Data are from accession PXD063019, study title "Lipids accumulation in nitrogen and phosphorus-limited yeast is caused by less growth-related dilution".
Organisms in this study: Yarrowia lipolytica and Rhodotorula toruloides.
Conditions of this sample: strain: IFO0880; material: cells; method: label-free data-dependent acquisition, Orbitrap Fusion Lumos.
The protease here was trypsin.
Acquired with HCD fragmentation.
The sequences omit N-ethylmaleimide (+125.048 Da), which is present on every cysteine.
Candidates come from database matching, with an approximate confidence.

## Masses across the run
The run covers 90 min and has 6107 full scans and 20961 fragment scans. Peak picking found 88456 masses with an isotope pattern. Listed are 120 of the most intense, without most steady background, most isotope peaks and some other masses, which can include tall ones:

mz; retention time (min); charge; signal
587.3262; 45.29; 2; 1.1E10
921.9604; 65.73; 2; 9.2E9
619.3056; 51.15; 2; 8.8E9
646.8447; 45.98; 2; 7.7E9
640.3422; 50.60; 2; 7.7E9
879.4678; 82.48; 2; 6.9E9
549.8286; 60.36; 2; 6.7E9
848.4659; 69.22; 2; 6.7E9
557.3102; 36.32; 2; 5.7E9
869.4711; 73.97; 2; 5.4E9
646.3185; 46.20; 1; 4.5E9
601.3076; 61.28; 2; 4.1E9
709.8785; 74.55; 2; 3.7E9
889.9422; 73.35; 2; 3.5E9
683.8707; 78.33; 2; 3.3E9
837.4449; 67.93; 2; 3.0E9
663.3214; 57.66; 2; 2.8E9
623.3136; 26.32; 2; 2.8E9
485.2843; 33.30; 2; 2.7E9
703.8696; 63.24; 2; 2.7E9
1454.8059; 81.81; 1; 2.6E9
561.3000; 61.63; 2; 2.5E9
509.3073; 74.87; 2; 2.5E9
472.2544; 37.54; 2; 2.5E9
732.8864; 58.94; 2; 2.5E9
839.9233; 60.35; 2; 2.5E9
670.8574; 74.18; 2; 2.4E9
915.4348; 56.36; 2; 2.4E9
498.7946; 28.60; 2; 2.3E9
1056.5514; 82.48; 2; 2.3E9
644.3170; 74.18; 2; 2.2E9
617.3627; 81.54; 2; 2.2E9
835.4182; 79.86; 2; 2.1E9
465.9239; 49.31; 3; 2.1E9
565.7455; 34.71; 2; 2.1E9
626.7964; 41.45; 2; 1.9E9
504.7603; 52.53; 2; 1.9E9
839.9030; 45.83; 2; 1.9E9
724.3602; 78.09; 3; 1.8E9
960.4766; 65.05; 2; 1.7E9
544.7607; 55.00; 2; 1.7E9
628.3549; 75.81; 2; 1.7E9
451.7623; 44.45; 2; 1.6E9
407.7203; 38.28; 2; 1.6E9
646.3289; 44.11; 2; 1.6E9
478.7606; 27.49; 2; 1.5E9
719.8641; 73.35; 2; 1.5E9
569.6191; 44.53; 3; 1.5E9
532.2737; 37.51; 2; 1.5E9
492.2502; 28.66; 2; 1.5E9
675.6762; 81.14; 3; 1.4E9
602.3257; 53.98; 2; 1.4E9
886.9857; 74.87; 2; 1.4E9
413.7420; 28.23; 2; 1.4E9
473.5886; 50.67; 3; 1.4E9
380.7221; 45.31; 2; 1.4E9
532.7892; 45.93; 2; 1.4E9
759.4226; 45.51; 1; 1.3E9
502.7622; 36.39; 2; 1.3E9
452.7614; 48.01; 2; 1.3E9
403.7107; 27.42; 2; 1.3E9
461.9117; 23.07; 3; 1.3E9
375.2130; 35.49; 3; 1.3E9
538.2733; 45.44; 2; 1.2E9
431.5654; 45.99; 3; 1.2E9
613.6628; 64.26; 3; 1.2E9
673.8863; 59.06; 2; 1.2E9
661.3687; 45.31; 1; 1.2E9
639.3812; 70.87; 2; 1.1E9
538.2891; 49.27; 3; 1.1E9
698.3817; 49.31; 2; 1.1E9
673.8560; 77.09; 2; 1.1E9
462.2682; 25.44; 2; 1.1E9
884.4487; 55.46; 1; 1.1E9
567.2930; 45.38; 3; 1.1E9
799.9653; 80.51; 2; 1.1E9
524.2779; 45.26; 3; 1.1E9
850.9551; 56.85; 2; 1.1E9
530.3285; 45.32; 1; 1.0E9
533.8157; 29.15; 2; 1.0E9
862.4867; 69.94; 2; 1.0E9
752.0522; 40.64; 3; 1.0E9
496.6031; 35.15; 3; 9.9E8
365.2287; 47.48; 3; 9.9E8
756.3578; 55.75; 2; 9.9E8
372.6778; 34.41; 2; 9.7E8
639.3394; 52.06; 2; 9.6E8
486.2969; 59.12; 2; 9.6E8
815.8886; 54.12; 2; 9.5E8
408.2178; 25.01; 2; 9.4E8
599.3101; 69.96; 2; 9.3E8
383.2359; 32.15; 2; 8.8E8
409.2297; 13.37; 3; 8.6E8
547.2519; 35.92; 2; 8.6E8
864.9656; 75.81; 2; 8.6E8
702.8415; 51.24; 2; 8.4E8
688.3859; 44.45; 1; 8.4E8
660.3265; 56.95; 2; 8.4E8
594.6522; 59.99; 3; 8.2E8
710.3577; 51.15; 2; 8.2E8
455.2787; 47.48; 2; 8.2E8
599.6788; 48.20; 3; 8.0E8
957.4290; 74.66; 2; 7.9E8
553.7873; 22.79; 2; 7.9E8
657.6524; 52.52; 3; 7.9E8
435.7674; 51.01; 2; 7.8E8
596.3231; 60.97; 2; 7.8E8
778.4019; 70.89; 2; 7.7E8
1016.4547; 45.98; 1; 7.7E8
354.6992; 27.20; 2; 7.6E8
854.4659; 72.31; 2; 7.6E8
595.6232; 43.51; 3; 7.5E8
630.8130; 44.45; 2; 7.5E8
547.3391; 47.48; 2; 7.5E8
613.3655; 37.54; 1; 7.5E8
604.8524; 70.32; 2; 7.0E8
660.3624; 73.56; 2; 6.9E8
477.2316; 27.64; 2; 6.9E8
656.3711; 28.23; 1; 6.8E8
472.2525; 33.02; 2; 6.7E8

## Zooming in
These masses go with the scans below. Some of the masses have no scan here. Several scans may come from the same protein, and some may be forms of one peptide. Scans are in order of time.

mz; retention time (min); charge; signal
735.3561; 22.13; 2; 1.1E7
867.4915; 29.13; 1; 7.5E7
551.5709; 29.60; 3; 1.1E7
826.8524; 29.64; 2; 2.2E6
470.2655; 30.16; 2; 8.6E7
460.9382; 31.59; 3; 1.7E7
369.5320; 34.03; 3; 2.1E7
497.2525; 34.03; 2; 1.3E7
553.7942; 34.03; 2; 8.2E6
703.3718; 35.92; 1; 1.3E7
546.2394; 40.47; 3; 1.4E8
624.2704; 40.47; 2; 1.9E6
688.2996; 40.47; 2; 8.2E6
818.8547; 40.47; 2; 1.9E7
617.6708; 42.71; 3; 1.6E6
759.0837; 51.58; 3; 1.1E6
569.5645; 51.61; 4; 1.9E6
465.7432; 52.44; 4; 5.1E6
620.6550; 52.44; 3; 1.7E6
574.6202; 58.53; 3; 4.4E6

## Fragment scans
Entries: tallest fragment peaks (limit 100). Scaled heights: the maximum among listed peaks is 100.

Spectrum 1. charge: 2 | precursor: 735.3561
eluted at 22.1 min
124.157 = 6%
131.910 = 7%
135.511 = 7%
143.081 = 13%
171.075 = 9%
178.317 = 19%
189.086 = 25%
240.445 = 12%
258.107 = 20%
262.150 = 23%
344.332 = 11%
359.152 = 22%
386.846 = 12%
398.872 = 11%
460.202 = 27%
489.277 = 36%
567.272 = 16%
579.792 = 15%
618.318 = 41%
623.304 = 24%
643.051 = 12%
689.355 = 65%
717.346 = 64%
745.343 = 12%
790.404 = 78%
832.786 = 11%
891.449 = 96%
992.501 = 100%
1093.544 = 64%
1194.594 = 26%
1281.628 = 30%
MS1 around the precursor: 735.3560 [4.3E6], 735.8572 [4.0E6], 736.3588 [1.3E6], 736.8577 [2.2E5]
Best candidate: STSTTTTTAEGAVSR - 0.99
Protein: P-loop containing nucleoside triphosphate hydrolase protein (AAT19DRAFT_12209, A0A2T0AFJ9)
Assigned peaks: y2 +SR 262.150; y5 +GAV 489.277; y6 +E 618.318; y7 +A 689.355; y8 +T 790.404; y9 +T 891.449; y10 +T 992.501; y11 +T 1093.544; y12 +T 1194.594; y13 +S 1281.628; b2 +ST 189.086; b2-H2O 171.075; b3-H2O 258.107; b4-H2O 359.152; b5-H2O 460.202

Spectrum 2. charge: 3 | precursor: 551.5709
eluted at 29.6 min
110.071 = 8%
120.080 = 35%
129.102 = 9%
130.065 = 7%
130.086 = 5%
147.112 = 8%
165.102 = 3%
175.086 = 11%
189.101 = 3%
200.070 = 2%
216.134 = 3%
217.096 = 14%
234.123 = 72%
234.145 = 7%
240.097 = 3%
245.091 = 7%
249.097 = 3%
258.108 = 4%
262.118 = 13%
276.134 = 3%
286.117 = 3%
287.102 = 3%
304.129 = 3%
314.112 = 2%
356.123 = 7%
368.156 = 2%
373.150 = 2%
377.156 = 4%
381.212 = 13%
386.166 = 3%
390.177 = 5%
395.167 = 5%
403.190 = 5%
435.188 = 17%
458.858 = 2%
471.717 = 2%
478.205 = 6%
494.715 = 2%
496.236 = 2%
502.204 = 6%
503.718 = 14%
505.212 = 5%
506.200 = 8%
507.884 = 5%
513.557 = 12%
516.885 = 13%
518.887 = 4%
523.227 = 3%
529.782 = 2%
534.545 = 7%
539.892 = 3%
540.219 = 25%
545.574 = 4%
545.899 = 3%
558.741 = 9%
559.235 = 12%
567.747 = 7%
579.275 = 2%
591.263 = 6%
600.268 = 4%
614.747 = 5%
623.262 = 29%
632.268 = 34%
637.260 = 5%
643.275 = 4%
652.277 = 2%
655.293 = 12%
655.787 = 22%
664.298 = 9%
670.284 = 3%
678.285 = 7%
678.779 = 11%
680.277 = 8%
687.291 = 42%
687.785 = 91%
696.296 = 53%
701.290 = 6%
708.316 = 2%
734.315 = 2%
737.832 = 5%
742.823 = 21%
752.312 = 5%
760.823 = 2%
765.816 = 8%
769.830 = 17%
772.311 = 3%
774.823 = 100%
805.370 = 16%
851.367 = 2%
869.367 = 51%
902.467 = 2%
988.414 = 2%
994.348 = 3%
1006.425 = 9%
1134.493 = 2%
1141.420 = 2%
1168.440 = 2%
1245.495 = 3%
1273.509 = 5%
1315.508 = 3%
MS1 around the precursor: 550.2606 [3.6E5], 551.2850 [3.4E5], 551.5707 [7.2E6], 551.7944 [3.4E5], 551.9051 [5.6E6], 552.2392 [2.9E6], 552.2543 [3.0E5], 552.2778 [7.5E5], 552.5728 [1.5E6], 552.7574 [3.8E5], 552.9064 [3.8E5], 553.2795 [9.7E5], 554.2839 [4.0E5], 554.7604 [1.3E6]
Best candidate: NFQEQHPEM[+15.9949]DFSK - 0.99
Protein: Nuclear movement protein nudC (FGENESH: predicted gene_2.716, A0A0K3CER4)
Assigned peaks: y1 +K 147.112; y2 +S 234.145; y3 +F 381.212; y4 +D 496.236; y5 +M[+15.9949] 643.275; y6 +E 772.311; y7 +P 869.367; y7^2 435.188; y8 +H 1006.425; y8^2 503.718; y9 +Q 1134.493; y9^2 567.747; y10^2 +E 632.268; y11^2 +Q 696.296; y12^2 +F 769.830; y12^3 513.557; b2 +NF 262.118; b3 +Q 390.177; y1-H2O 129.102; y1-NH3 130.086; y2-H2O 216.134; y5-CH4SO 579.275; y6-CH4SO 708.316; y7-CH4SO 805.370; y7-H2O 851.367; y7-CH4SO^2 403.190; y8-H2O 988.414; y8-CH4SO^2 471.717; y8-H2O^2 494.715; y9-H2O^2 558.741; y9-NH3^2 559.235; y10-CH4SO^2 600.268; y10-H2O^2 623.262; y11-CH4SO^2 664.298; y11-H2O^2 687.291; y11-NH3^2 687.785; y12-CH4SO^2 737.832; y12-H2O^2 760.823; b2-NH3 245.091; b3-NH3 373.150; a2 234.123; parent-NH3^3 545.899; internal-QE-H2O 240.097; internal-QE 258.108; internal-FQ 276.134; internal-QEQ-H2O 368.156; internal-EQH-H2O 377.156; internal-QEQ 386.166; internal-EQH 395.167; internal-QEQH 523.227; H immonium 110.071; F immonium 120.080

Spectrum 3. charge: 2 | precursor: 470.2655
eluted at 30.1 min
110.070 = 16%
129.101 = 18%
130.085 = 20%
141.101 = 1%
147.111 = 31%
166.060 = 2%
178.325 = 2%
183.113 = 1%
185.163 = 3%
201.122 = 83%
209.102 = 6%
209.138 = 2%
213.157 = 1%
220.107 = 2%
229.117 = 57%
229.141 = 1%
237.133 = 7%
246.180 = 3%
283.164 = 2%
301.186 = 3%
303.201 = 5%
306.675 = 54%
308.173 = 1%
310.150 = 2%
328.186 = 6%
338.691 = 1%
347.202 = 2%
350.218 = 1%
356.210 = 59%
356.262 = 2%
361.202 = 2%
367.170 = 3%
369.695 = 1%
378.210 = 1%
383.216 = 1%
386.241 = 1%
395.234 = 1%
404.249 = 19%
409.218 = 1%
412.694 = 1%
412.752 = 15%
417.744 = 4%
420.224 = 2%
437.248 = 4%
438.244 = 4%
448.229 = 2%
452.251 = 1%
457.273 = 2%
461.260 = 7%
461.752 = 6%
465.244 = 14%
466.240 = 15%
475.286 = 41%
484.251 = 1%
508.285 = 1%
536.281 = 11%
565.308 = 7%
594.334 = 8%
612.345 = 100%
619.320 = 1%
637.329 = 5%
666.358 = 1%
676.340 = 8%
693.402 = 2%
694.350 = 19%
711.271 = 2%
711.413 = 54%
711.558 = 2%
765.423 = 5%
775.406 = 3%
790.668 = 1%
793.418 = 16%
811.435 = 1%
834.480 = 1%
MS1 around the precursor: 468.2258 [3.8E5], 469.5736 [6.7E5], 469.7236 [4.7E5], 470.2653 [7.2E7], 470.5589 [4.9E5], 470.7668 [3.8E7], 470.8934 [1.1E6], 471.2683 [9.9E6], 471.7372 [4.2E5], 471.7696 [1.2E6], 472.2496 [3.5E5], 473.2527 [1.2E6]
Best candidate: DLVHATGVK - 0.99
Protein: Thiamine diphosphate-binding fold (AAT19DRAFT_15791, A0A2T0A4U6)
Assigned peaks: y1 +K 147.111; y2 +V 246.180; y3 +G 303.201; y4 +T 404.249; y5 +A 475.286; y6 +H 612.345; y6^2 306.675; y7 +V 711.413; y7^2 356.210; y8^2 +L 412.752; b2 +DL 229.117; b3 +V 328.186; b4 +H 465.244; b5 +A 536.281; b6 +T 637.329; b7 +G 694.350; b8 +V 793.418; y1-H2O 129.101; y1-NH3 130.085; y4-H2O 386.241; y5-H2O 457.273; y5-H2O^2 229.141; y6-H2O 594.334; y7-H2O 693.402; y7-H2O^2 347.202; b6-H2O 619.320; b7-H2O 676.340; b8-H2O 775.406; a2 201.122; a4 437.248; a5 508.285; a7 666.358; a8 765.423; parent-H2O^2 461.260; parent-NH3^2 461.752; internal-LV-CO 185.163; internal-HA 209.102; internal-VH-CO 209.138; internal-LV 213.157; internal-VH 237.133; internal-VHA 308.173; internal-HAT 310.150; internal-LVH 350.218; internal-HATG 367.170; internal-VHAT 409.218; H immonium 110.070

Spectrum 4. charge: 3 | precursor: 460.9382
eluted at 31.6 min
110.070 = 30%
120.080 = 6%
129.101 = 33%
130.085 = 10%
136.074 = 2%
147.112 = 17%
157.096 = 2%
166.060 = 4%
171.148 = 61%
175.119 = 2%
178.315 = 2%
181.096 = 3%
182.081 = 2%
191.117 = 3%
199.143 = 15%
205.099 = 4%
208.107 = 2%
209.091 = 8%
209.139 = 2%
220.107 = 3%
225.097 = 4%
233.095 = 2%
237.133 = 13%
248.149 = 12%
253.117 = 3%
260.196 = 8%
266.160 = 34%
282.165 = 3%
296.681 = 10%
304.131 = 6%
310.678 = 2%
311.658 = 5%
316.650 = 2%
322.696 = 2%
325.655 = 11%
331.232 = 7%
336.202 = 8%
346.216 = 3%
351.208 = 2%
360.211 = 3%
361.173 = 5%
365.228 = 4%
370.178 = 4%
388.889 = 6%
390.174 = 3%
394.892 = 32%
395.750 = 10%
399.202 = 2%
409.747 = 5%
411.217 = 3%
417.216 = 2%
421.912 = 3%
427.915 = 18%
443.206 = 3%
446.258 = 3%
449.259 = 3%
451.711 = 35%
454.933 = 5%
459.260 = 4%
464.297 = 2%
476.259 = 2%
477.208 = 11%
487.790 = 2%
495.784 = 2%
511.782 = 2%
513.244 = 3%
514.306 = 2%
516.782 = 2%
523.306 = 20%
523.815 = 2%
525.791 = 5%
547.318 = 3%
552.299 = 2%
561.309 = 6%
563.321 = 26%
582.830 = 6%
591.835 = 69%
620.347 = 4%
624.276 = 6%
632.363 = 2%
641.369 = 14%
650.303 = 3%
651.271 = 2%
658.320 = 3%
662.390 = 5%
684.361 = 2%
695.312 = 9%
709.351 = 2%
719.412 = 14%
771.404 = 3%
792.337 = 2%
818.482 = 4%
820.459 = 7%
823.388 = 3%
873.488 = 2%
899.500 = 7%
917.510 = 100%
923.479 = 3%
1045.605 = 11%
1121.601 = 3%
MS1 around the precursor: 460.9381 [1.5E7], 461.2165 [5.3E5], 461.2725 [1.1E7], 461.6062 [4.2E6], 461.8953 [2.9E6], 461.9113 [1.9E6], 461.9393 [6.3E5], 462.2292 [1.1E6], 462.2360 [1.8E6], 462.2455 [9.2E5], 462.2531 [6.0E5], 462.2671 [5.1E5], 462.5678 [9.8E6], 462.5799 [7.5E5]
Best candidate: VVHKPTGVTMALK - 0.99
Protein: mitogen-activated protein kinase kinase (AAT19DRAFT_15073, A0A2T0A9M0)
Assigned peaks: y1 +K 147.112; y2 +L 260.196; y3 +A 331.232; y5 +TM 563.321; y5^2 282.165; y8 +TGV 820.459; y9 +P 917.510; y9^2 459.260; y10 +K 1045.605; y10^2 523.306; y11^2 +H 591.835; y11^3 394.892; y12^2 +V 641.369; y12^3 427.915; b2 +VV 199.143; b3 +H 336.202; b4 +K 464.297; b6 +PT 662.390; b7 +G 719.412; b7^2 360.211; b8 +V 818.482; b8^2 409.747; b10^2 +TM 525.791; b11 +A 1121.601; b11^2 561.309; y1-H2O 129.101; y1-NH3 130.085; y9-H2O 899.500; y10-H2O^2 514.306; y11-H2O^2 582.830; y12-H2O^2 632.363; b6-H2O^2 322.696; b7-H2O^2 351.208; b10-H2O^2 516.782; b11-H2O^2 552.299; a2 171.148; parent-H2O^3 454.933; internal-GV 157.096; internal-TM-CO 205.099; internal-VH-CO 209.139; internal-TM 233.095; internal-VH 237.133; internal-HK 266.160; internal-TMA 304.131; internal-VHK 365.228; internal-TMAL 417.216; H immonium 110.070

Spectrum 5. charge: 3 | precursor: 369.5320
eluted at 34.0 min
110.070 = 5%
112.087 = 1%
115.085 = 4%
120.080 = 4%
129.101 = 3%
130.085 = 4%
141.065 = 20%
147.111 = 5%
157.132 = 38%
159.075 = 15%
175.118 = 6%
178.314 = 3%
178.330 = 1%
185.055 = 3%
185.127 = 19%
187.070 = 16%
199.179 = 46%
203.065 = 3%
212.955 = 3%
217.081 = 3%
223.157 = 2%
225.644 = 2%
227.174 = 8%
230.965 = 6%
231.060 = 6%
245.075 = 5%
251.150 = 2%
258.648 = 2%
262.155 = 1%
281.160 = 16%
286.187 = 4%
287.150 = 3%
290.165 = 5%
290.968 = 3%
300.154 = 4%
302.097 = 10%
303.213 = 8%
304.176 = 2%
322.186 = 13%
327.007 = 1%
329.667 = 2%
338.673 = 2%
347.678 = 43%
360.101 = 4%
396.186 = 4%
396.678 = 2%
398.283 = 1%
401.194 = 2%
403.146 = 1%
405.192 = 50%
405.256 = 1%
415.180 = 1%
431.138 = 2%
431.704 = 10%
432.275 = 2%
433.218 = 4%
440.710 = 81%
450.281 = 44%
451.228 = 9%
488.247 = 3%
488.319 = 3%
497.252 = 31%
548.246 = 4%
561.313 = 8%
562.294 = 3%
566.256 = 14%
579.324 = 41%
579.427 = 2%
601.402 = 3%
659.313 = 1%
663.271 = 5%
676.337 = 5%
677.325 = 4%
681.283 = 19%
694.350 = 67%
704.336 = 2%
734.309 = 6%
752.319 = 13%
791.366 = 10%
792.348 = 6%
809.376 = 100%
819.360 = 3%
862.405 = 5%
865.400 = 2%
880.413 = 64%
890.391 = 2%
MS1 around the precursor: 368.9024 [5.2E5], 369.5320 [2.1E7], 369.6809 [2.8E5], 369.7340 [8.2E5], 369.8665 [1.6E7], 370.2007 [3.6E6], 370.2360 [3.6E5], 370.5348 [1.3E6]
Best candidate: ILADDEFRK - 0.99
Protein: Thiamine diphosphate-binding fold (AAT19DRAFT_15791, A0A2T0A4U6)
Assigned peaks: y1 +K 147.111; y2 +R 303.213; y3 +F 450.281; y3^2 225.644; y4 +E 579.324; y4^2 290.165; y5 +D 694.350; y5^2 347.678; y6 +D 809.376; y6^2 405.192; y7 +A 880.413; y7^2 440.710; y8^2 +L 497.252; b2 +IL 227.174; y1-H2O 129.101; y1-NH3 130.085; y2-NH3 286.187; y4-H2O 561.313; y4-NH3 562.294; y4-H2O^2 281.160; y5-H2O 676.337; y5-NH3 677.325; y5-H2O^2 338.673; y6-H2O 791.366; y6-NH3 792.348; y6-H2O^2 396.186; y6-NH3^2 396.678; y7-H2O 862.405; y7-H2O^2 431.704; y8-H2O^2 488.247; a2 199.179; internal-LA-CO 157.132; internal-AD-CO 159.075; internal-LA 185.127; internal-AD 187.070; internal-DD-CO 203.065; internal-DE-CO 217.081; internal-DD 231.060; internal-DE 245.075; internal-LAD 300.154; internal-ADD 302.097; internal-FR 304.176; internal-DDE 360.101; internal-LADD 415.180; internal-ADDE 431.138; internal-EFR 433.218; internal-DEFR 548.246; R-NH3 immonium 112.087; F immonium 120.080

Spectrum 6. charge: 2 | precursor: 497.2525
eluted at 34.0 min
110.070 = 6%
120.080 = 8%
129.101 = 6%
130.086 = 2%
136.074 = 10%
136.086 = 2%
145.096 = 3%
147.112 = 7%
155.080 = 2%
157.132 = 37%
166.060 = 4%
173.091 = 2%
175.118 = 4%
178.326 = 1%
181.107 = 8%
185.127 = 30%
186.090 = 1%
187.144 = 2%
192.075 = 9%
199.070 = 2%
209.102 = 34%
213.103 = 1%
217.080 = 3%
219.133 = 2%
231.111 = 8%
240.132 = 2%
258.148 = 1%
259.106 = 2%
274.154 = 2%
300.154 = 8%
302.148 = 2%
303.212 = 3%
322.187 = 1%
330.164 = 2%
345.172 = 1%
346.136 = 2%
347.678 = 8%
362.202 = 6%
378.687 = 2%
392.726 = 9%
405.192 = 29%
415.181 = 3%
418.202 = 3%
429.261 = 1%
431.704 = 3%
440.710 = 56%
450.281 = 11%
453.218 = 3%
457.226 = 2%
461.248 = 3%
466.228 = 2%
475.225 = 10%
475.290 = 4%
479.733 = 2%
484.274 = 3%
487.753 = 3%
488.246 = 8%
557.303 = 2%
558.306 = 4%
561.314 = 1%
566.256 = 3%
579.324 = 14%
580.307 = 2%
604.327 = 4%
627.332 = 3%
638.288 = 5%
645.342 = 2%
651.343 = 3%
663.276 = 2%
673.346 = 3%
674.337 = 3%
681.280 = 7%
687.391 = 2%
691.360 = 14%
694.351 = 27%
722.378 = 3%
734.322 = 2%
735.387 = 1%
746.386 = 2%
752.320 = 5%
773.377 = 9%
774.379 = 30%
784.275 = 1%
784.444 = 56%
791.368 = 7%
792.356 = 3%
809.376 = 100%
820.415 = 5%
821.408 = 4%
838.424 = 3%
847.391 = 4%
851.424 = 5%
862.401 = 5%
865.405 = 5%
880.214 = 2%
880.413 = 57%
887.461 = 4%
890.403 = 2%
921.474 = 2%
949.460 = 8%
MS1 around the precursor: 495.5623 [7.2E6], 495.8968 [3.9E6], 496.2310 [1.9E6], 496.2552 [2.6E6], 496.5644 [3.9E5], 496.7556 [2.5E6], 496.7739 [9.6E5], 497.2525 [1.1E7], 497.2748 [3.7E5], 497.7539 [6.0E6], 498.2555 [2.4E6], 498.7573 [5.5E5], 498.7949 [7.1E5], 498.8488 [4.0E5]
Against scan 5, the neutral mass is about 113.08 Da lighter. The two peak together, so the shorter may have broken off the longer in the ion source. Recurring here: scan 5's y3, y4, y5, y5^2, y6, y6^2, y7 and y7^2.
Best candidate: LADDEFRK - 0.99
Protein: Thiamine diphosphate-binding fold (AAT19DRAFT_15791, A0A2T0A4U6)
Assigned peaks: y1 +K 147.112; y2 +R 303.212; y3 +F 450.281; y4 +E 579.324; y5 +D 694.351; y5^2 347.678; y6 +D 809.376; y6^2 405.192; y7 +A 880.413; y7^2 440.710; b2 +LA 185.127; b3 +D 300.154; b4 +D 415.181; b7 +EFR 847.391; y1-H2O 129.101; y1-NH3 130.086; y4-H2O 561.314; y6-H2O 791.368; y6-NH3 792.356; y7-H2O 862.401; y7-H2O^2 431.704; a2 157.132; parent-H2O^2 488.246; F immonium 120.080

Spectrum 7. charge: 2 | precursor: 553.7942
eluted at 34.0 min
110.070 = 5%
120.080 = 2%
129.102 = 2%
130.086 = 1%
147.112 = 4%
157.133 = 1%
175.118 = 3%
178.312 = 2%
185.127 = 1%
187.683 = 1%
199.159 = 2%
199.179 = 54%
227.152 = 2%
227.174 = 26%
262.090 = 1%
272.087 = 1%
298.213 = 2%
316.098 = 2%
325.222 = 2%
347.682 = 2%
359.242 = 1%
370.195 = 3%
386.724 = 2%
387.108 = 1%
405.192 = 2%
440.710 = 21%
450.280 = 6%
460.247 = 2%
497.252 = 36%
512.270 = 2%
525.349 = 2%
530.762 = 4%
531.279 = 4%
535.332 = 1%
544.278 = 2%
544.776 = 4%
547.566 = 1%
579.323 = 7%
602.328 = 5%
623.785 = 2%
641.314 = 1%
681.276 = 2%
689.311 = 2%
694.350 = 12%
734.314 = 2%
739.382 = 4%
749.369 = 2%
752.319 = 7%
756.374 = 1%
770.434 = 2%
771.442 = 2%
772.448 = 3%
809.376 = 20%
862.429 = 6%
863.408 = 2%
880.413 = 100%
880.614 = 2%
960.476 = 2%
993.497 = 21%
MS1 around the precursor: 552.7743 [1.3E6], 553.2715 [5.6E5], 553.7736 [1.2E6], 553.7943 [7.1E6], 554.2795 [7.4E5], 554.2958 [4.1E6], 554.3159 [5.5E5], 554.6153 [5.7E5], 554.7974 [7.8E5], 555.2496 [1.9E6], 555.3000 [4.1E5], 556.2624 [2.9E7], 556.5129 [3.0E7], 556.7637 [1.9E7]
The same neutral mass as scan 5, in a different charge state and at about the same time. Recurring here: scan 5's y4, y5, y5^2, y6, y6^2, y7, y7^2 and y8^2.
Best candidate: ILADDEFRK - 0.99
Protein: Thiamine diphosphate-binding fold (AAT19DRAFT_15791, A0A2T0A4U6)
Assigned peaks: y1 +K 147.112; y3 +FR 450.280; y4 +E 579.323; y5 +D 694.350; y5^2 347.682; y6 +D 809.376; y6^2 405.192; y7 +A 880.413; y7^2 440.710; y8 +L 993.497; y8^2 497.252; b2 +IL 227.174; b3 +A 298.213; b8 960.476; y1-H2O 129.102; y1-NH3 130.086; a2 199.179; internal-LA-CO 157.133; internal-LA 185.127; F immonium 120.080

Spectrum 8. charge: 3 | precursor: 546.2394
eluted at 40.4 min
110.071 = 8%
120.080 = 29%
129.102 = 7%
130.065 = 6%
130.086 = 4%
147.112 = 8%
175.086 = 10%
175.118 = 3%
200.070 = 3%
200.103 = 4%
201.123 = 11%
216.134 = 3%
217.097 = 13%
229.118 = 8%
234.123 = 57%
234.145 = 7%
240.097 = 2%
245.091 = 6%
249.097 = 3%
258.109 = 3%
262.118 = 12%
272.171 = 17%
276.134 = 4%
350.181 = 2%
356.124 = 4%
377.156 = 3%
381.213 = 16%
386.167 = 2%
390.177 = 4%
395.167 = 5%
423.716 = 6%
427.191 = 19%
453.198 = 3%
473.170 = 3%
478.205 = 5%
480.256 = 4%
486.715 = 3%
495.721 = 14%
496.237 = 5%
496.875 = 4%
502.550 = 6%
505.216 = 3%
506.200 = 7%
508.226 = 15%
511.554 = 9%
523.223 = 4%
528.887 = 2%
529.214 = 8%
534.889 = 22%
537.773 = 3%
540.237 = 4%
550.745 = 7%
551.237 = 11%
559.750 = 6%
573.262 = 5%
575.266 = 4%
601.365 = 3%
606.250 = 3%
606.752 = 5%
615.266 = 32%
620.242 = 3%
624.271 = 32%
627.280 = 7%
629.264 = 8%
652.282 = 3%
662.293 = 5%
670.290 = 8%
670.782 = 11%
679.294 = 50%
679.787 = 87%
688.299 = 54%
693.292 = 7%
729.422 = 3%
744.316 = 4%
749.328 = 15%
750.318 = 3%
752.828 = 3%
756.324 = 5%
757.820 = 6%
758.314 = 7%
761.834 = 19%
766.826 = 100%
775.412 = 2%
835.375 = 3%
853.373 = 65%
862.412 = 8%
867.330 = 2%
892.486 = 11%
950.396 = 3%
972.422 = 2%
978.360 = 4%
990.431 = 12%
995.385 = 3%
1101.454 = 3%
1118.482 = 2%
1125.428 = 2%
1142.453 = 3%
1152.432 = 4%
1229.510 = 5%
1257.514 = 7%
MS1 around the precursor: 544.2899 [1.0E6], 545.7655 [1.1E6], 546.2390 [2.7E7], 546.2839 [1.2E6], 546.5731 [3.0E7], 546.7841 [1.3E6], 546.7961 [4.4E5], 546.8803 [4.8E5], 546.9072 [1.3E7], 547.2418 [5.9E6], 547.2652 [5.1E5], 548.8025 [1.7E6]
Compared with scan 2, this peptide measures about 15.99 Da lighter. Recurring here: that scan's b2, b3, y1, y2, y3 and y4. Moved by the same mass, divided by the ion's charge: scan 2's y5 to 627.280, y6 to 756.324, y7 to 853.373, y7^2 to 427.191, y8 to 990.431.
Best candidate: NFQEQHPEMDFSK - 0.99
Protein: Nuclear movement protein nudC (FGENESH: predicted gene_2.716, A0A0K3CER4)
Assigned peaks: y1 +K 147.112; y2 +S 234.145; y3 +F 381.213; y4 +D 496.237; y5 +M 627.280; y6 +E 756.324; y7 +P 853.373; y7^2 427.191; y8 +H 990.431; y8^2 495.721; y9 +Q 1118.482; y9^2 559.750; y10^2 +E 624.271; y11^2 +Q 688.299; y12^2 +F 761.834; y12^3 508.226; b2 +NF 262.118; b3 +Q 390.177; y1-H2O 129.102; y1-NH3 130.086; y2-H2O 216.134; y8-H2O 972.422; y8-H2O^2 486.715; y9-H2O^2 550.745; y9-NH3^2 551.237; y10-H2O^2 615.266; y11-H2O^2 679.294; y11-NH3^2 679.787; y12-H2O^2 752.828; b2-NH3 245.091; b5-H2O 629.264; b10-NH3^2 620.242; a2 234.123; parent-H2O^3 540.237; internal-QE-H2O 240.097; internal-QE 258.109; internal-FQ 276.134; internal-EQH-H2O 377.156; internal-QEQ 386.167; internal-EQH 395.167; internal-PEMD 473.170; internal-QEQH 523.223; H immonium 110.071; F immonium 120.080

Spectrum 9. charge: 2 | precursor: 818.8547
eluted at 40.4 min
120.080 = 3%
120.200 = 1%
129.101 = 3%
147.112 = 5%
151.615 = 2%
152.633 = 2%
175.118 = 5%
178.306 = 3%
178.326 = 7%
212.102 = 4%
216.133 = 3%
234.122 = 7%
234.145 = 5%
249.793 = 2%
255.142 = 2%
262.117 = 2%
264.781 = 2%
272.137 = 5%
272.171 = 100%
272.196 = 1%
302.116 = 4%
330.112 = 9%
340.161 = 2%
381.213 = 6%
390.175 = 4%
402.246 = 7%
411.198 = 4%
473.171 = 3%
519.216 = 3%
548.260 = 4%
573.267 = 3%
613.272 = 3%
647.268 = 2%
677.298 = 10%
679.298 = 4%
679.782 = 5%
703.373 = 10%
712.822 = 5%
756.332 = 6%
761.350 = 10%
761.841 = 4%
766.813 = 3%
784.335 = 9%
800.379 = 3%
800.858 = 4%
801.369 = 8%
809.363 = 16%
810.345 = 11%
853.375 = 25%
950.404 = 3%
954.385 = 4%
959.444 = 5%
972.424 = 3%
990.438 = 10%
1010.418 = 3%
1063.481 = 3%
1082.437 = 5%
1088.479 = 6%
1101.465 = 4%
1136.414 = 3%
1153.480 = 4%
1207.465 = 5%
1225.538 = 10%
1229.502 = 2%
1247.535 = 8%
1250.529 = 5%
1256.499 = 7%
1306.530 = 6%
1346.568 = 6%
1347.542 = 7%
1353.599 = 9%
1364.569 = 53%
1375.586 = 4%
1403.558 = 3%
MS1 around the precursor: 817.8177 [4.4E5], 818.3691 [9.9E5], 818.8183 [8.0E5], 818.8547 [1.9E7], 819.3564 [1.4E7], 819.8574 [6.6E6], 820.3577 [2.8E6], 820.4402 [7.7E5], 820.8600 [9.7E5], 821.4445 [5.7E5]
The same neutral mass as scan 8, at another charge and at about the same time. Recurring here: that scan's b3, y1, y2, y3, y6, y7, y8 and y12^2.
Best candidate: NFQEQHPEMDFSK - 0.99
Protein: Nuclear movement protein nudC (FGENESH: predicted gene_2.716, A0A0K3CER4)
Assigned peaks: y1 +K 147.112; y2 +S 234.145; y3 +F 381.213; y6 +EMD 756.332; y7 +P 853.375; y8 +H 990.438; y10 +EQ 1247.535; y11 +Q 1375.586; y12^2 +F 761.841; b2 +NF 262.117; b3 +Q 390.175; b4 +E 519.216; b5 +Q 647.268; b6 +H 784.335; b8 +PE 1010.418; b10 +MD 1256.499; b11 +F 1403.558; y1-H2O 129.101; y2-H2O 216.133; y8-H2O 972.424; y9-NH3 1101.465; y10-H2O 1229.502; y11-H2O^2 679.298; y11-NH3^2 679.782; a2 234.122; parent-NH3^2 810.345; internal-PEMD 473.171; F immonium 120.080

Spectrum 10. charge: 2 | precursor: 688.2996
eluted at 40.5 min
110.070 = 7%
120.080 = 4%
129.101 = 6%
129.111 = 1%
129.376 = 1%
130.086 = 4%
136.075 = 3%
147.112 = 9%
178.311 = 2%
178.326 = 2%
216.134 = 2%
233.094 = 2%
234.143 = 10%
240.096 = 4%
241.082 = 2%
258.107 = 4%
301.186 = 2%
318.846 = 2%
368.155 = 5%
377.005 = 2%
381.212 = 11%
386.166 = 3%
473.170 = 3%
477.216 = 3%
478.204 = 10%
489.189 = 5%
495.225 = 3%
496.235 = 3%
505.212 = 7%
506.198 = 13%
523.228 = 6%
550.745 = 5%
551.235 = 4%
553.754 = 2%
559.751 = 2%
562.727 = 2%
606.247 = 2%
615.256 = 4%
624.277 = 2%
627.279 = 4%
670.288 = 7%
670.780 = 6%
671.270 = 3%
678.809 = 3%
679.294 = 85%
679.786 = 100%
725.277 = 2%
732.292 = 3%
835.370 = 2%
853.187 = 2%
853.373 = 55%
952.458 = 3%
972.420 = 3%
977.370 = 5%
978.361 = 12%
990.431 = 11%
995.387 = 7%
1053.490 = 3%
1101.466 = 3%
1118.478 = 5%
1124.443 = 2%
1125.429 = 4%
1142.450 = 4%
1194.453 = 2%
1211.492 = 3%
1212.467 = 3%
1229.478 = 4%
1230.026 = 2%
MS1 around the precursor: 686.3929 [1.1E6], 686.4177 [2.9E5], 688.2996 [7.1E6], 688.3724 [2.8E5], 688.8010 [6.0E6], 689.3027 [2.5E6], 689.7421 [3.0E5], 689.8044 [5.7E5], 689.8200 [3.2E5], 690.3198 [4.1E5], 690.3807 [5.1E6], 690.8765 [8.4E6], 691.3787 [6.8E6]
Relative to scan 9, this peptide measures about 261.11 Da lighter. The two peak together, so the shorter may have broken off the longer in the ion source. The peaks in common include that scan's y1, y2, y3, y7 and y8. Moved by the same mass: scan 9's b4 to 258.107 (b2 here), b5 to 386.166 (b3 here), b6 to 523.228 (b4 here), b10 to 995.387 (b8 here), b11 to 1142.450 (b9 here).
Best candidate: QEQHPEMDFSK - 0.99
Protein: Nuclear movement protein nudC (FGENESH: predicted gene_2.716, A0A0K3CER4)
Assigned peaks: y1 +K 147.112; y2 +S 234.143; y3 +F 381.212; y4 +D 496.235; y5 +M 627.279; y7 +PE 853.373; y8 +H 990.431; y9 +Q 1118.478; y9^2 559.751; y10^2 +E 624.277; b2 +QE 258.107; b3 +Q 386.166; b4 +H 523.228; b8 995.387; b9 +F 1142.450; b10 +S 1229.478; b10^2 615.256; y1-H2O 129.101; y1-NH3 130.086; y2-H2O 216.134; y7-H2O 835.370; y8-H2O 972.420; y9-NH3 1101.466; y9-H2O^2 550.745; y9-NH3^2 551.235; b2-H2O 240.096; b2-NH3 241.082; b3-H2O 368.155; b4-H2O 505.212; b4-NH3 506.198; b6-NH3 732.292; b8-H2O 977.370; b8-NH3 978.361; b8-H2O^2 489.189; b9-H2O 1124.443; b9-NH3 1125.429; b9-H2O^2 562.727; b10-H2O 1211.492; b10-NH3 1212.467; b10-H2O^2 606.247; parent-H2O^2 679.294; parent-NH3^2 679.786; internal-PEMD 473.170; H immonium 110.070; F immonium 120.080

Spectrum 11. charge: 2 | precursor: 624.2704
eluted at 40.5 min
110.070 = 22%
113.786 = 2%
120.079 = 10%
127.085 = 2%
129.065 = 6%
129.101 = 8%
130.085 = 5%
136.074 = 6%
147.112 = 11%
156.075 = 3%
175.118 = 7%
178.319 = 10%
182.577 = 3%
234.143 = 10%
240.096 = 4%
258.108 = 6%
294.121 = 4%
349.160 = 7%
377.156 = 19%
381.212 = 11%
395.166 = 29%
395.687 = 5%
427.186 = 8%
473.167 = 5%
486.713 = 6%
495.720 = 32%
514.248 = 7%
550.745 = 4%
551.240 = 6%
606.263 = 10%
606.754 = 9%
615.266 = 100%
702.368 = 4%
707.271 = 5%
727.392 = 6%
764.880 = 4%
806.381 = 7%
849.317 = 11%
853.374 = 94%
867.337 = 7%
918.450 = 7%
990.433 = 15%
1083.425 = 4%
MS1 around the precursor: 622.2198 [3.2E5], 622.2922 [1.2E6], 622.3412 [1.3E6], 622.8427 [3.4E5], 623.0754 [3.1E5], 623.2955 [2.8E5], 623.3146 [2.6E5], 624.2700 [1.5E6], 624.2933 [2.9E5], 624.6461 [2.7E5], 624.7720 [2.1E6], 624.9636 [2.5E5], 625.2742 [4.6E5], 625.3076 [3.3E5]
Against scan 10, the neutral mass is about 128.06 Da lighter. The two peak together, so the shorter may have broken off the longer in the ion source. Recurring here: that scan's y1, y2, y3, y7 and y8. Shifted by that mass, divided by the ion's charge: scan 10's b3 to 258.108 (b2 here), b4 to 395.166 (b3 here), y9^2 to 495.720 (y8^2 here).
Best candidate: EQHPEMDFSK - 0.99
Protein: Nuclear movement protein nudC (FGENESH: predicted gene_2.716, A0A0K3CER4)
Assigned peaks: y1 +K 147.112; y2 +S 234.143; y3 +F 381.212; y7 853.374; y7^2 427.186; y8 +H 990.433; y8^2 495.720; b2 +EQ 258.108; b3 +H 395.166; y1-H2O 129.101; y1-NH3 130.085; y8-H2O^2 486.713; y9-H2O^2 550.745; y9-NH3^2 551.240; b2-H2O 240.096; b3-H2O 377.156; b7-H2O 849.317; b9-H2O 1083.425; parent-H2O^2 615.266; internal-PEMD 473.167; internal-PEMDFS 707.271; H immonium 110.070; F immonium 120.079

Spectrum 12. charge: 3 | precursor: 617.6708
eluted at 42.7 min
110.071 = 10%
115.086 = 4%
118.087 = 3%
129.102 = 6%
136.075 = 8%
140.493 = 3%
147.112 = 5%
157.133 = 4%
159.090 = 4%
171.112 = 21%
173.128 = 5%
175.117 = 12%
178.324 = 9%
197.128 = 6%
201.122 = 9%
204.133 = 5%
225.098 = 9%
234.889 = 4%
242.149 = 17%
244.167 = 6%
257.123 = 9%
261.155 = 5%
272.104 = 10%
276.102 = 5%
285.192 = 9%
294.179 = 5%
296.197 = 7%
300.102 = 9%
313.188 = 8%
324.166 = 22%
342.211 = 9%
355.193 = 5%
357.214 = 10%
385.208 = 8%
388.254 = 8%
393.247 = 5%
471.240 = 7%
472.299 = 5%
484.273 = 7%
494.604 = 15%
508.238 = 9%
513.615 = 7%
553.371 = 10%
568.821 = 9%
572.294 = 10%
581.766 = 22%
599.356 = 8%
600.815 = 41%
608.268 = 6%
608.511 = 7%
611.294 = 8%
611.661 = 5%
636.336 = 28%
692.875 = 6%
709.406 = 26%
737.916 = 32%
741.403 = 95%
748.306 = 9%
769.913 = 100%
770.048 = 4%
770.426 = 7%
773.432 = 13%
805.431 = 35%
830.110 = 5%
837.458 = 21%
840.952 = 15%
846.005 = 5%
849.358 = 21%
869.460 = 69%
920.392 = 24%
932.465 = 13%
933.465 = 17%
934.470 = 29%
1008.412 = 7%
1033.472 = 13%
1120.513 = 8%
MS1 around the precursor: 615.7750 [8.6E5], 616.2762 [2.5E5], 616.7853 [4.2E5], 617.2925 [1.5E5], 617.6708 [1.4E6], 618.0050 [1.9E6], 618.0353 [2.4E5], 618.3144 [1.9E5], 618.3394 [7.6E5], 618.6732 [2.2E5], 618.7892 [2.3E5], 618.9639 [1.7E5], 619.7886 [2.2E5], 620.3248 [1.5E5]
Best candidate: IGAAGPLAGGGVRPVGGM[+15.9949]AAR - 0.90
Protein: mitogen-activated protein kinase kinase (AAT19DRAFT_15073, A0A2T0A9M0)
Assigned peaks: y1 +R 175.117; y13^2 600.815; y14^2 +A 636.336; y15^2 +L 692.875; y16^2 +P 741.403; y17^2 +G 769.913; y18^2 +A 805.431; y19^2 +A 840.952; y20^2 +G 869.460; b2 +IG 171.112; b3 +A 242.149; b4 +A 313.188; y13-CH4SO^2 568.821; y16-CH4SO^2 709.406; y17-CH4SO^2 737.916; y18-CH4SO^2 773.432; y20-CH4SO^2 837.458; a4 285.192; parent-H2O^3 611.661; internal-PV 197.128; internal-GAAG 257.123; internal-GM[+15.9949]A 276.102

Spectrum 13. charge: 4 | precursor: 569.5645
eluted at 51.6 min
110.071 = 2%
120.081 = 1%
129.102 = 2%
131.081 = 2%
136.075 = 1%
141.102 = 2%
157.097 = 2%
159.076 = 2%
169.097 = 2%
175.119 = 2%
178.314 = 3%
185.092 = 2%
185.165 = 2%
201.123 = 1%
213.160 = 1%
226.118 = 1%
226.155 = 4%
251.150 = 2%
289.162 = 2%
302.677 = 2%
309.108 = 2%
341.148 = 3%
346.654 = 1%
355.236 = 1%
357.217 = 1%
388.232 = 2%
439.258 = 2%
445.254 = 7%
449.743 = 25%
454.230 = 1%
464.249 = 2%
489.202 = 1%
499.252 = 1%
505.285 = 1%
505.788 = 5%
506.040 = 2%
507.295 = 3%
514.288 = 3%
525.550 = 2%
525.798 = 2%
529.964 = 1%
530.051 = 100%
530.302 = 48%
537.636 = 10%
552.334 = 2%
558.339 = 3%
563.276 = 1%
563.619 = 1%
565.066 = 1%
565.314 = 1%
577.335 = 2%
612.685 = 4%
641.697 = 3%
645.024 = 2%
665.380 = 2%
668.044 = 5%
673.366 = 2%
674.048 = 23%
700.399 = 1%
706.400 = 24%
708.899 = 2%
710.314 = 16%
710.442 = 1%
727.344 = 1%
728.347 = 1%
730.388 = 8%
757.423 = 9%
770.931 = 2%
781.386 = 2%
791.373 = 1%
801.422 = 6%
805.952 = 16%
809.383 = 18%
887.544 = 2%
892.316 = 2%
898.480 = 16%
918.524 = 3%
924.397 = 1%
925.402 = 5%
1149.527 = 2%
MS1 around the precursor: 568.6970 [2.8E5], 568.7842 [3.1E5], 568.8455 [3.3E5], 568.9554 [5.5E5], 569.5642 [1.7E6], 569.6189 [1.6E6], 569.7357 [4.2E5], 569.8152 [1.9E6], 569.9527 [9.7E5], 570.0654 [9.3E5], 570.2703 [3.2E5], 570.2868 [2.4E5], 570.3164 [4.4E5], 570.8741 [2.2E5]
Best candidate: ASPPSPKPPSSIRPALDLSTTR - 0.99
Protein: Proteophosphoglycan ppg4 (AAT19DRAFT_13226, A0A2T0ADY6)
Assigned peaks: y1 +R 175.119; y4 +STT 464.249; y5 +L 577.335; y12^2 665.380; y13^2 +S 708.899; y14^2 +P 757.423; y14^3 505.285; y15^2 +P 805.952; y15^3 537.636; y17^2 +PK 918.524; y17^3 612.685; y18^3 +S 641.697; y19^3 +P 674.048; y19^4 505.788; y20^3 +P 706.400; y20^4 530.051; b2 +AS 159.076; b14^2 700.399; a2 131.081; parent-H2O^4 565.066; internal-PPSPK 507.295; y19^4 M+1 506.040; y20^4 M+1 530.302; parent-H2O^4 M+1 565.314
Probably mixed in: HIGADTDVPAGDIGVGGR, 3+, precursor 569.62. Ions: b2 251.150; y3 289.162; y4 388.232; y5 445.254; y6 558.339; y7 673.366; b7 710.314; y8 730.388; y9 801.422; b8 809.383; y10 898.480; b12 1149.527

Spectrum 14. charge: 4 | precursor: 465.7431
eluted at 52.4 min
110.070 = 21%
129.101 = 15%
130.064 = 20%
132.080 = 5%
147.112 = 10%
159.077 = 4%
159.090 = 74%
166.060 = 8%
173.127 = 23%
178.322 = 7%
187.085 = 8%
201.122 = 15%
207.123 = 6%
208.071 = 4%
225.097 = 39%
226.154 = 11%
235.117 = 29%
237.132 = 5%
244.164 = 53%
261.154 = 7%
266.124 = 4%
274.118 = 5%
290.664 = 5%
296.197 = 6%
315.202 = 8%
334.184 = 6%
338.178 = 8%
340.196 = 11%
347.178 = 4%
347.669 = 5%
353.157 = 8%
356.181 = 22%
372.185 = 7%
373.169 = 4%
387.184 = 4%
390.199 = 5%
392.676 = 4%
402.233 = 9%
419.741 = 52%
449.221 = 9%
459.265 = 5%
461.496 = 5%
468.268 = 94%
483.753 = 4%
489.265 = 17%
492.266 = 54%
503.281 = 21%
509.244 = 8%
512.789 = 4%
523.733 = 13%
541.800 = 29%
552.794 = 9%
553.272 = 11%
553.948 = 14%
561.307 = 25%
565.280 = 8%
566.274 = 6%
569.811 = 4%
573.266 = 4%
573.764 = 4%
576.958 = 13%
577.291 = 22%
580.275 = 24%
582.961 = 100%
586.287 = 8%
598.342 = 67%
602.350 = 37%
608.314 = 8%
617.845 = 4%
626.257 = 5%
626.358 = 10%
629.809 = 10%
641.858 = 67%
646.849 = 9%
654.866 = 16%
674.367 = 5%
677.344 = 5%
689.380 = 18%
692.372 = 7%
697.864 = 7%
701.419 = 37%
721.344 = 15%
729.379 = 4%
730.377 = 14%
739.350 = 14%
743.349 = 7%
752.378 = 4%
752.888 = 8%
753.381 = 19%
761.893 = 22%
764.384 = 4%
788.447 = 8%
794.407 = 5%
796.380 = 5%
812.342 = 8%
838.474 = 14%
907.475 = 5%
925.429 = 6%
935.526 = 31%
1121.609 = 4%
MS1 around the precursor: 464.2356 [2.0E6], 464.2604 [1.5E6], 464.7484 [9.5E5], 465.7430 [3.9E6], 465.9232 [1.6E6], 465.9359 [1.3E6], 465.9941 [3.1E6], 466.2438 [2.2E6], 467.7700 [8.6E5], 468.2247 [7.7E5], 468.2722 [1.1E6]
Best candidate: LSHQSWWPHVVTSAPK - 0.99
Protein: Nuclear movement protein nudC (FGENESH: predicted gene_2.716, A0A0K3CER4)
Assigned peaks: y1 +K 147.112; y2 +P 244.164; y3 +A 315.202; y4 +S 402.233; y5 +T 503.281; y6 +V 602.350; y7 +V 701.419; y8 +H 838.474; y8^2 419.741; y9 +P 935.526; y9^2 468.268; y10 +W 1121.609; y10^2 561.307; y12^2 +SW 697.864; y13^2 +Q 761.893; y14^3 +H 553.948; y15^3 +S 582.961; b2 +LS 201.122; b3 +H 338.178; b5 +QS 553.272; b6 +W 739.350; b7 +W 925.429; b9^2 +PH 580.275; b9^3 387.184; b10^2 +V 629.809; y1-H2O 129.101; y2-H2O 226.154; y9-H2O^2 459.265; y10-NH3^2 552.794; y13-H2O^2 752.888; y13-NH3^2 753.381; b6-H2O 721.344; b13-H2O^2 764.384; a2 173.127; internal-SA 159.077; internal-PH-CO 207.123; internal-SH 225.097; internal-PH 235.117; internal-HV 237.132; internal-HQ 266.124; internal-SW 274.118; internal-PHV 334.184; internal-SHQ 353.157; H immonium 110.070; W immonium 159.090

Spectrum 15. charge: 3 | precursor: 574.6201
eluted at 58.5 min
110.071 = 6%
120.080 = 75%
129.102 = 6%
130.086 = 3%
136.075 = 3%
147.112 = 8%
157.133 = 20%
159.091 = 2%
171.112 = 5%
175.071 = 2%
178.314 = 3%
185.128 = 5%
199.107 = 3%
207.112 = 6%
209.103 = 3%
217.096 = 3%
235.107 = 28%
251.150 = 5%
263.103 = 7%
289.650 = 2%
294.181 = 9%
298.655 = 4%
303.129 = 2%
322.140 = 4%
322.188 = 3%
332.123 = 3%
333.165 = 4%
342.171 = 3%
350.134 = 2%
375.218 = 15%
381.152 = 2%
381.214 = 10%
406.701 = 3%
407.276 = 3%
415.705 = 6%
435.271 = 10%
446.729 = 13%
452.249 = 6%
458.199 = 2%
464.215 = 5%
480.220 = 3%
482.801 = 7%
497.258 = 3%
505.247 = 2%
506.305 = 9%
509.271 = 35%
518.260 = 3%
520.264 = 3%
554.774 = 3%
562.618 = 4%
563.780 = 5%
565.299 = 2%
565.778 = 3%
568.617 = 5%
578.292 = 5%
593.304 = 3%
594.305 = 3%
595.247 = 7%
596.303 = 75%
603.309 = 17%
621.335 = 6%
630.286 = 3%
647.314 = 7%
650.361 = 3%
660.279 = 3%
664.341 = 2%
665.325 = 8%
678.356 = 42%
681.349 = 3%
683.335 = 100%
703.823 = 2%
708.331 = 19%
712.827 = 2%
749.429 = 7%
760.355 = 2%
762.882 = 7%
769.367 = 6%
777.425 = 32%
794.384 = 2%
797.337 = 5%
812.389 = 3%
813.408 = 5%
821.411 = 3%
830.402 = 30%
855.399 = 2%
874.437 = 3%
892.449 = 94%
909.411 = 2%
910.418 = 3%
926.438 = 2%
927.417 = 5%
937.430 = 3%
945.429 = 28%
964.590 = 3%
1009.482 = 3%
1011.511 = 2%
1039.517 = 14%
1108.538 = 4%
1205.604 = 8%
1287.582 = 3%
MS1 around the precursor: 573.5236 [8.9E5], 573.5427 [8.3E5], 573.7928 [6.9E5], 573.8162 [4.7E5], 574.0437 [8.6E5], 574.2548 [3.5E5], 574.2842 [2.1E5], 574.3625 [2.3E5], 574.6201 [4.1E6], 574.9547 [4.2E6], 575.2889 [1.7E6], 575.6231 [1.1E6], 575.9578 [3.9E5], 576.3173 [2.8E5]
Best candidate: AILHADGVDFSSGASFK - 0.99
Protein: mitogen-activated protein kinase kinase (AAT19DRAFT_15073, A0A2T0A9M0)
Assigned peaks: y1 +K 147.112; y2 +F 294.181; y3 +S 381.214; y4 +A 452.249; y5 +G 509.271; y6 +S 596.303; y6^2 298.655; y7 +S 683.335; y7^2 342.171; y8 +F 830.402; y8^2 415.705; y9 +D 945.429; y13 1287.582; y14^2 +H 712.827; y15^2 +L 769.367; b2 +AI 185.128; b4 +LH 435.271; b5 +A 506.305; b6 +D 621.335; b7 +G 678.356; b8 +V 777.425; b9 +D 892.449; b9^2 446.729; b10 +F 1039.517; b10^2 520.264; b11^2 +S 563.780; y1-H2O 129.102; y1-NH3 130.086; y6-H2O 578.292; y6-H2O^2 289.650; y7-H2O 665.325; y7-H2O^2 333.165; y8-H2O 812.389; y8-H2O^2 406.701; y9-H2O 927.417; y9-H2O^2 464.215; y14-H2O^2 703.823; y15-H2O^2 760.355; b9-H2O 874.437; b11-H2O 1108.538; b11-H2O^2 554.774; a2 157.133; a4 407.276; a7 650.361; a8 749.429; parent-H2O^3 568.617; internal-SS 175.071; internal-FS-CO 207.112; internal-HA 209.103; internal-FS-H2O 217.096; internal-FS 235.107; internal-LH 251.150; internal-DF 263.103; internal-SSGA 303.129; internal-FSS 322.140; internal-LHA 322.188; internal-DFS-H2O 332.123; internal-DFS 350.134; internal-HADG 381.152; H immonium 110.071; F immonium 120.080

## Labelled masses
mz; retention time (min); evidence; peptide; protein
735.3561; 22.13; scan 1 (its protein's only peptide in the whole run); STSTTTTTAEGAVSR; P-loop containing nucleoside triphosphate hydrolase protein (A0A2T0AFJ9) (rests on one peptide)
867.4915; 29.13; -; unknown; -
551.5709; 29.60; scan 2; NFQEQHPEM[+15.9949]DFSK; Nuclear movement protein nudC (A0A0K3CER4)
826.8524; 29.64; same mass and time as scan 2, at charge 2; NFQEQHPEM[+15.9949]DFSK; Nuclear movement protein nudC (A0A0K3CER4)
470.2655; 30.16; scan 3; DLVHATGVK; Thiamine diphosphate-binding fold (A0A2T0A4U6)
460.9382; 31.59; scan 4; VVHKPTGVTMALK; mitogen-activated protein kinase kinase (A0A2T0A9M0)
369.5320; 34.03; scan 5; ILADDEFRK; Thiamine diphosphate-binding fold (A0A2T0A4U6)
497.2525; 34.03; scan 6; LADDEFRK; Thiamine diphosphate-binding fold (A0A2T0A4U6)
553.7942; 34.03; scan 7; ILADDEFRK; Thiamine diphosphate-binding fold (A0A2T0A4U6)
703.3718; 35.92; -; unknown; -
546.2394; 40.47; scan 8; NFQEQHPEMDFSK; Nuclear movement protein nudC (A0A0K3CER4)
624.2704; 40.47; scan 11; EQHPEMDFSK; Nuclear movement protein nudC (A0A0K3CER4)
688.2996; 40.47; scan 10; QEQHPEMDFSK; Nuclear movement protein nudC (A0A0K3CER4)
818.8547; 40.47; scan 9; NFQEQHPEMDFSK; Nuclear movement protein nudC (A0A0K3CER4)
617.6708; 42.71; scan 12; IGAAGPLAGGGVRPVGGM[+15.9949]AAR; mitogen-activated protein kinase kinase (A0A2T0A9M0)
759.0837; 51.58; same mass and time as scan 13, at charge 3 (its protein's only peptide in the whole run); ASPPSPKPPSSIRPALDLSTTR; Proteophosphoglycan ppg4 (A0A2T0ADY6) (rests on one peptide)
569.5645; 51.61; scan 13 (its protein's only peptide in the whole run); ASPPSPKPPSSIRPALDLSTTR; Proteophosphoglycan ppg4 (A0A2T0ADY6) (rests on one peptide)
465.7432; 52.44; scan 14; LSHQSWWPHVVTSAPK; Nuclear movement protein nudC (A0A0K3CER4)
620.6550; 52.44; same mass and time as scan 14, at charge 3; LSHQSWWPHVVTSAPK; Nuclear movement protein nudC (A0A0K3CER4)
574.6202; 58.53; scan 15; AILHADGVDFSSGASFK; mitogen-activated protein kinase kinase (A0A2T0A9M0)

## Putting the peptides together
- Scans 2, 8, 9, 10, 11 and 14: 4 peptides of Nuclear movement protein nudC (FGENESH: predicted gene_2.716, A0A0K3CER4). These scans cover residues 113-128 and 180-192 of its 196 residues.
- Scans 3, 5, 6 and 7: 3 peptides of Thiamine diphosphate-binding fold (AAT19DRAFT_15791, A0A2T0A4U6). These scans cover residues 350-358 and 643-651 of its 684 residues.
- Scans 4, 12 and 15: 3 peptides of mitogen-activated protein kinase kinase (AAT19DRAFT_15073, A0A2T0A9M0). These scans cover residues 258-278, 367-383 and 406-418 of its 679 residues.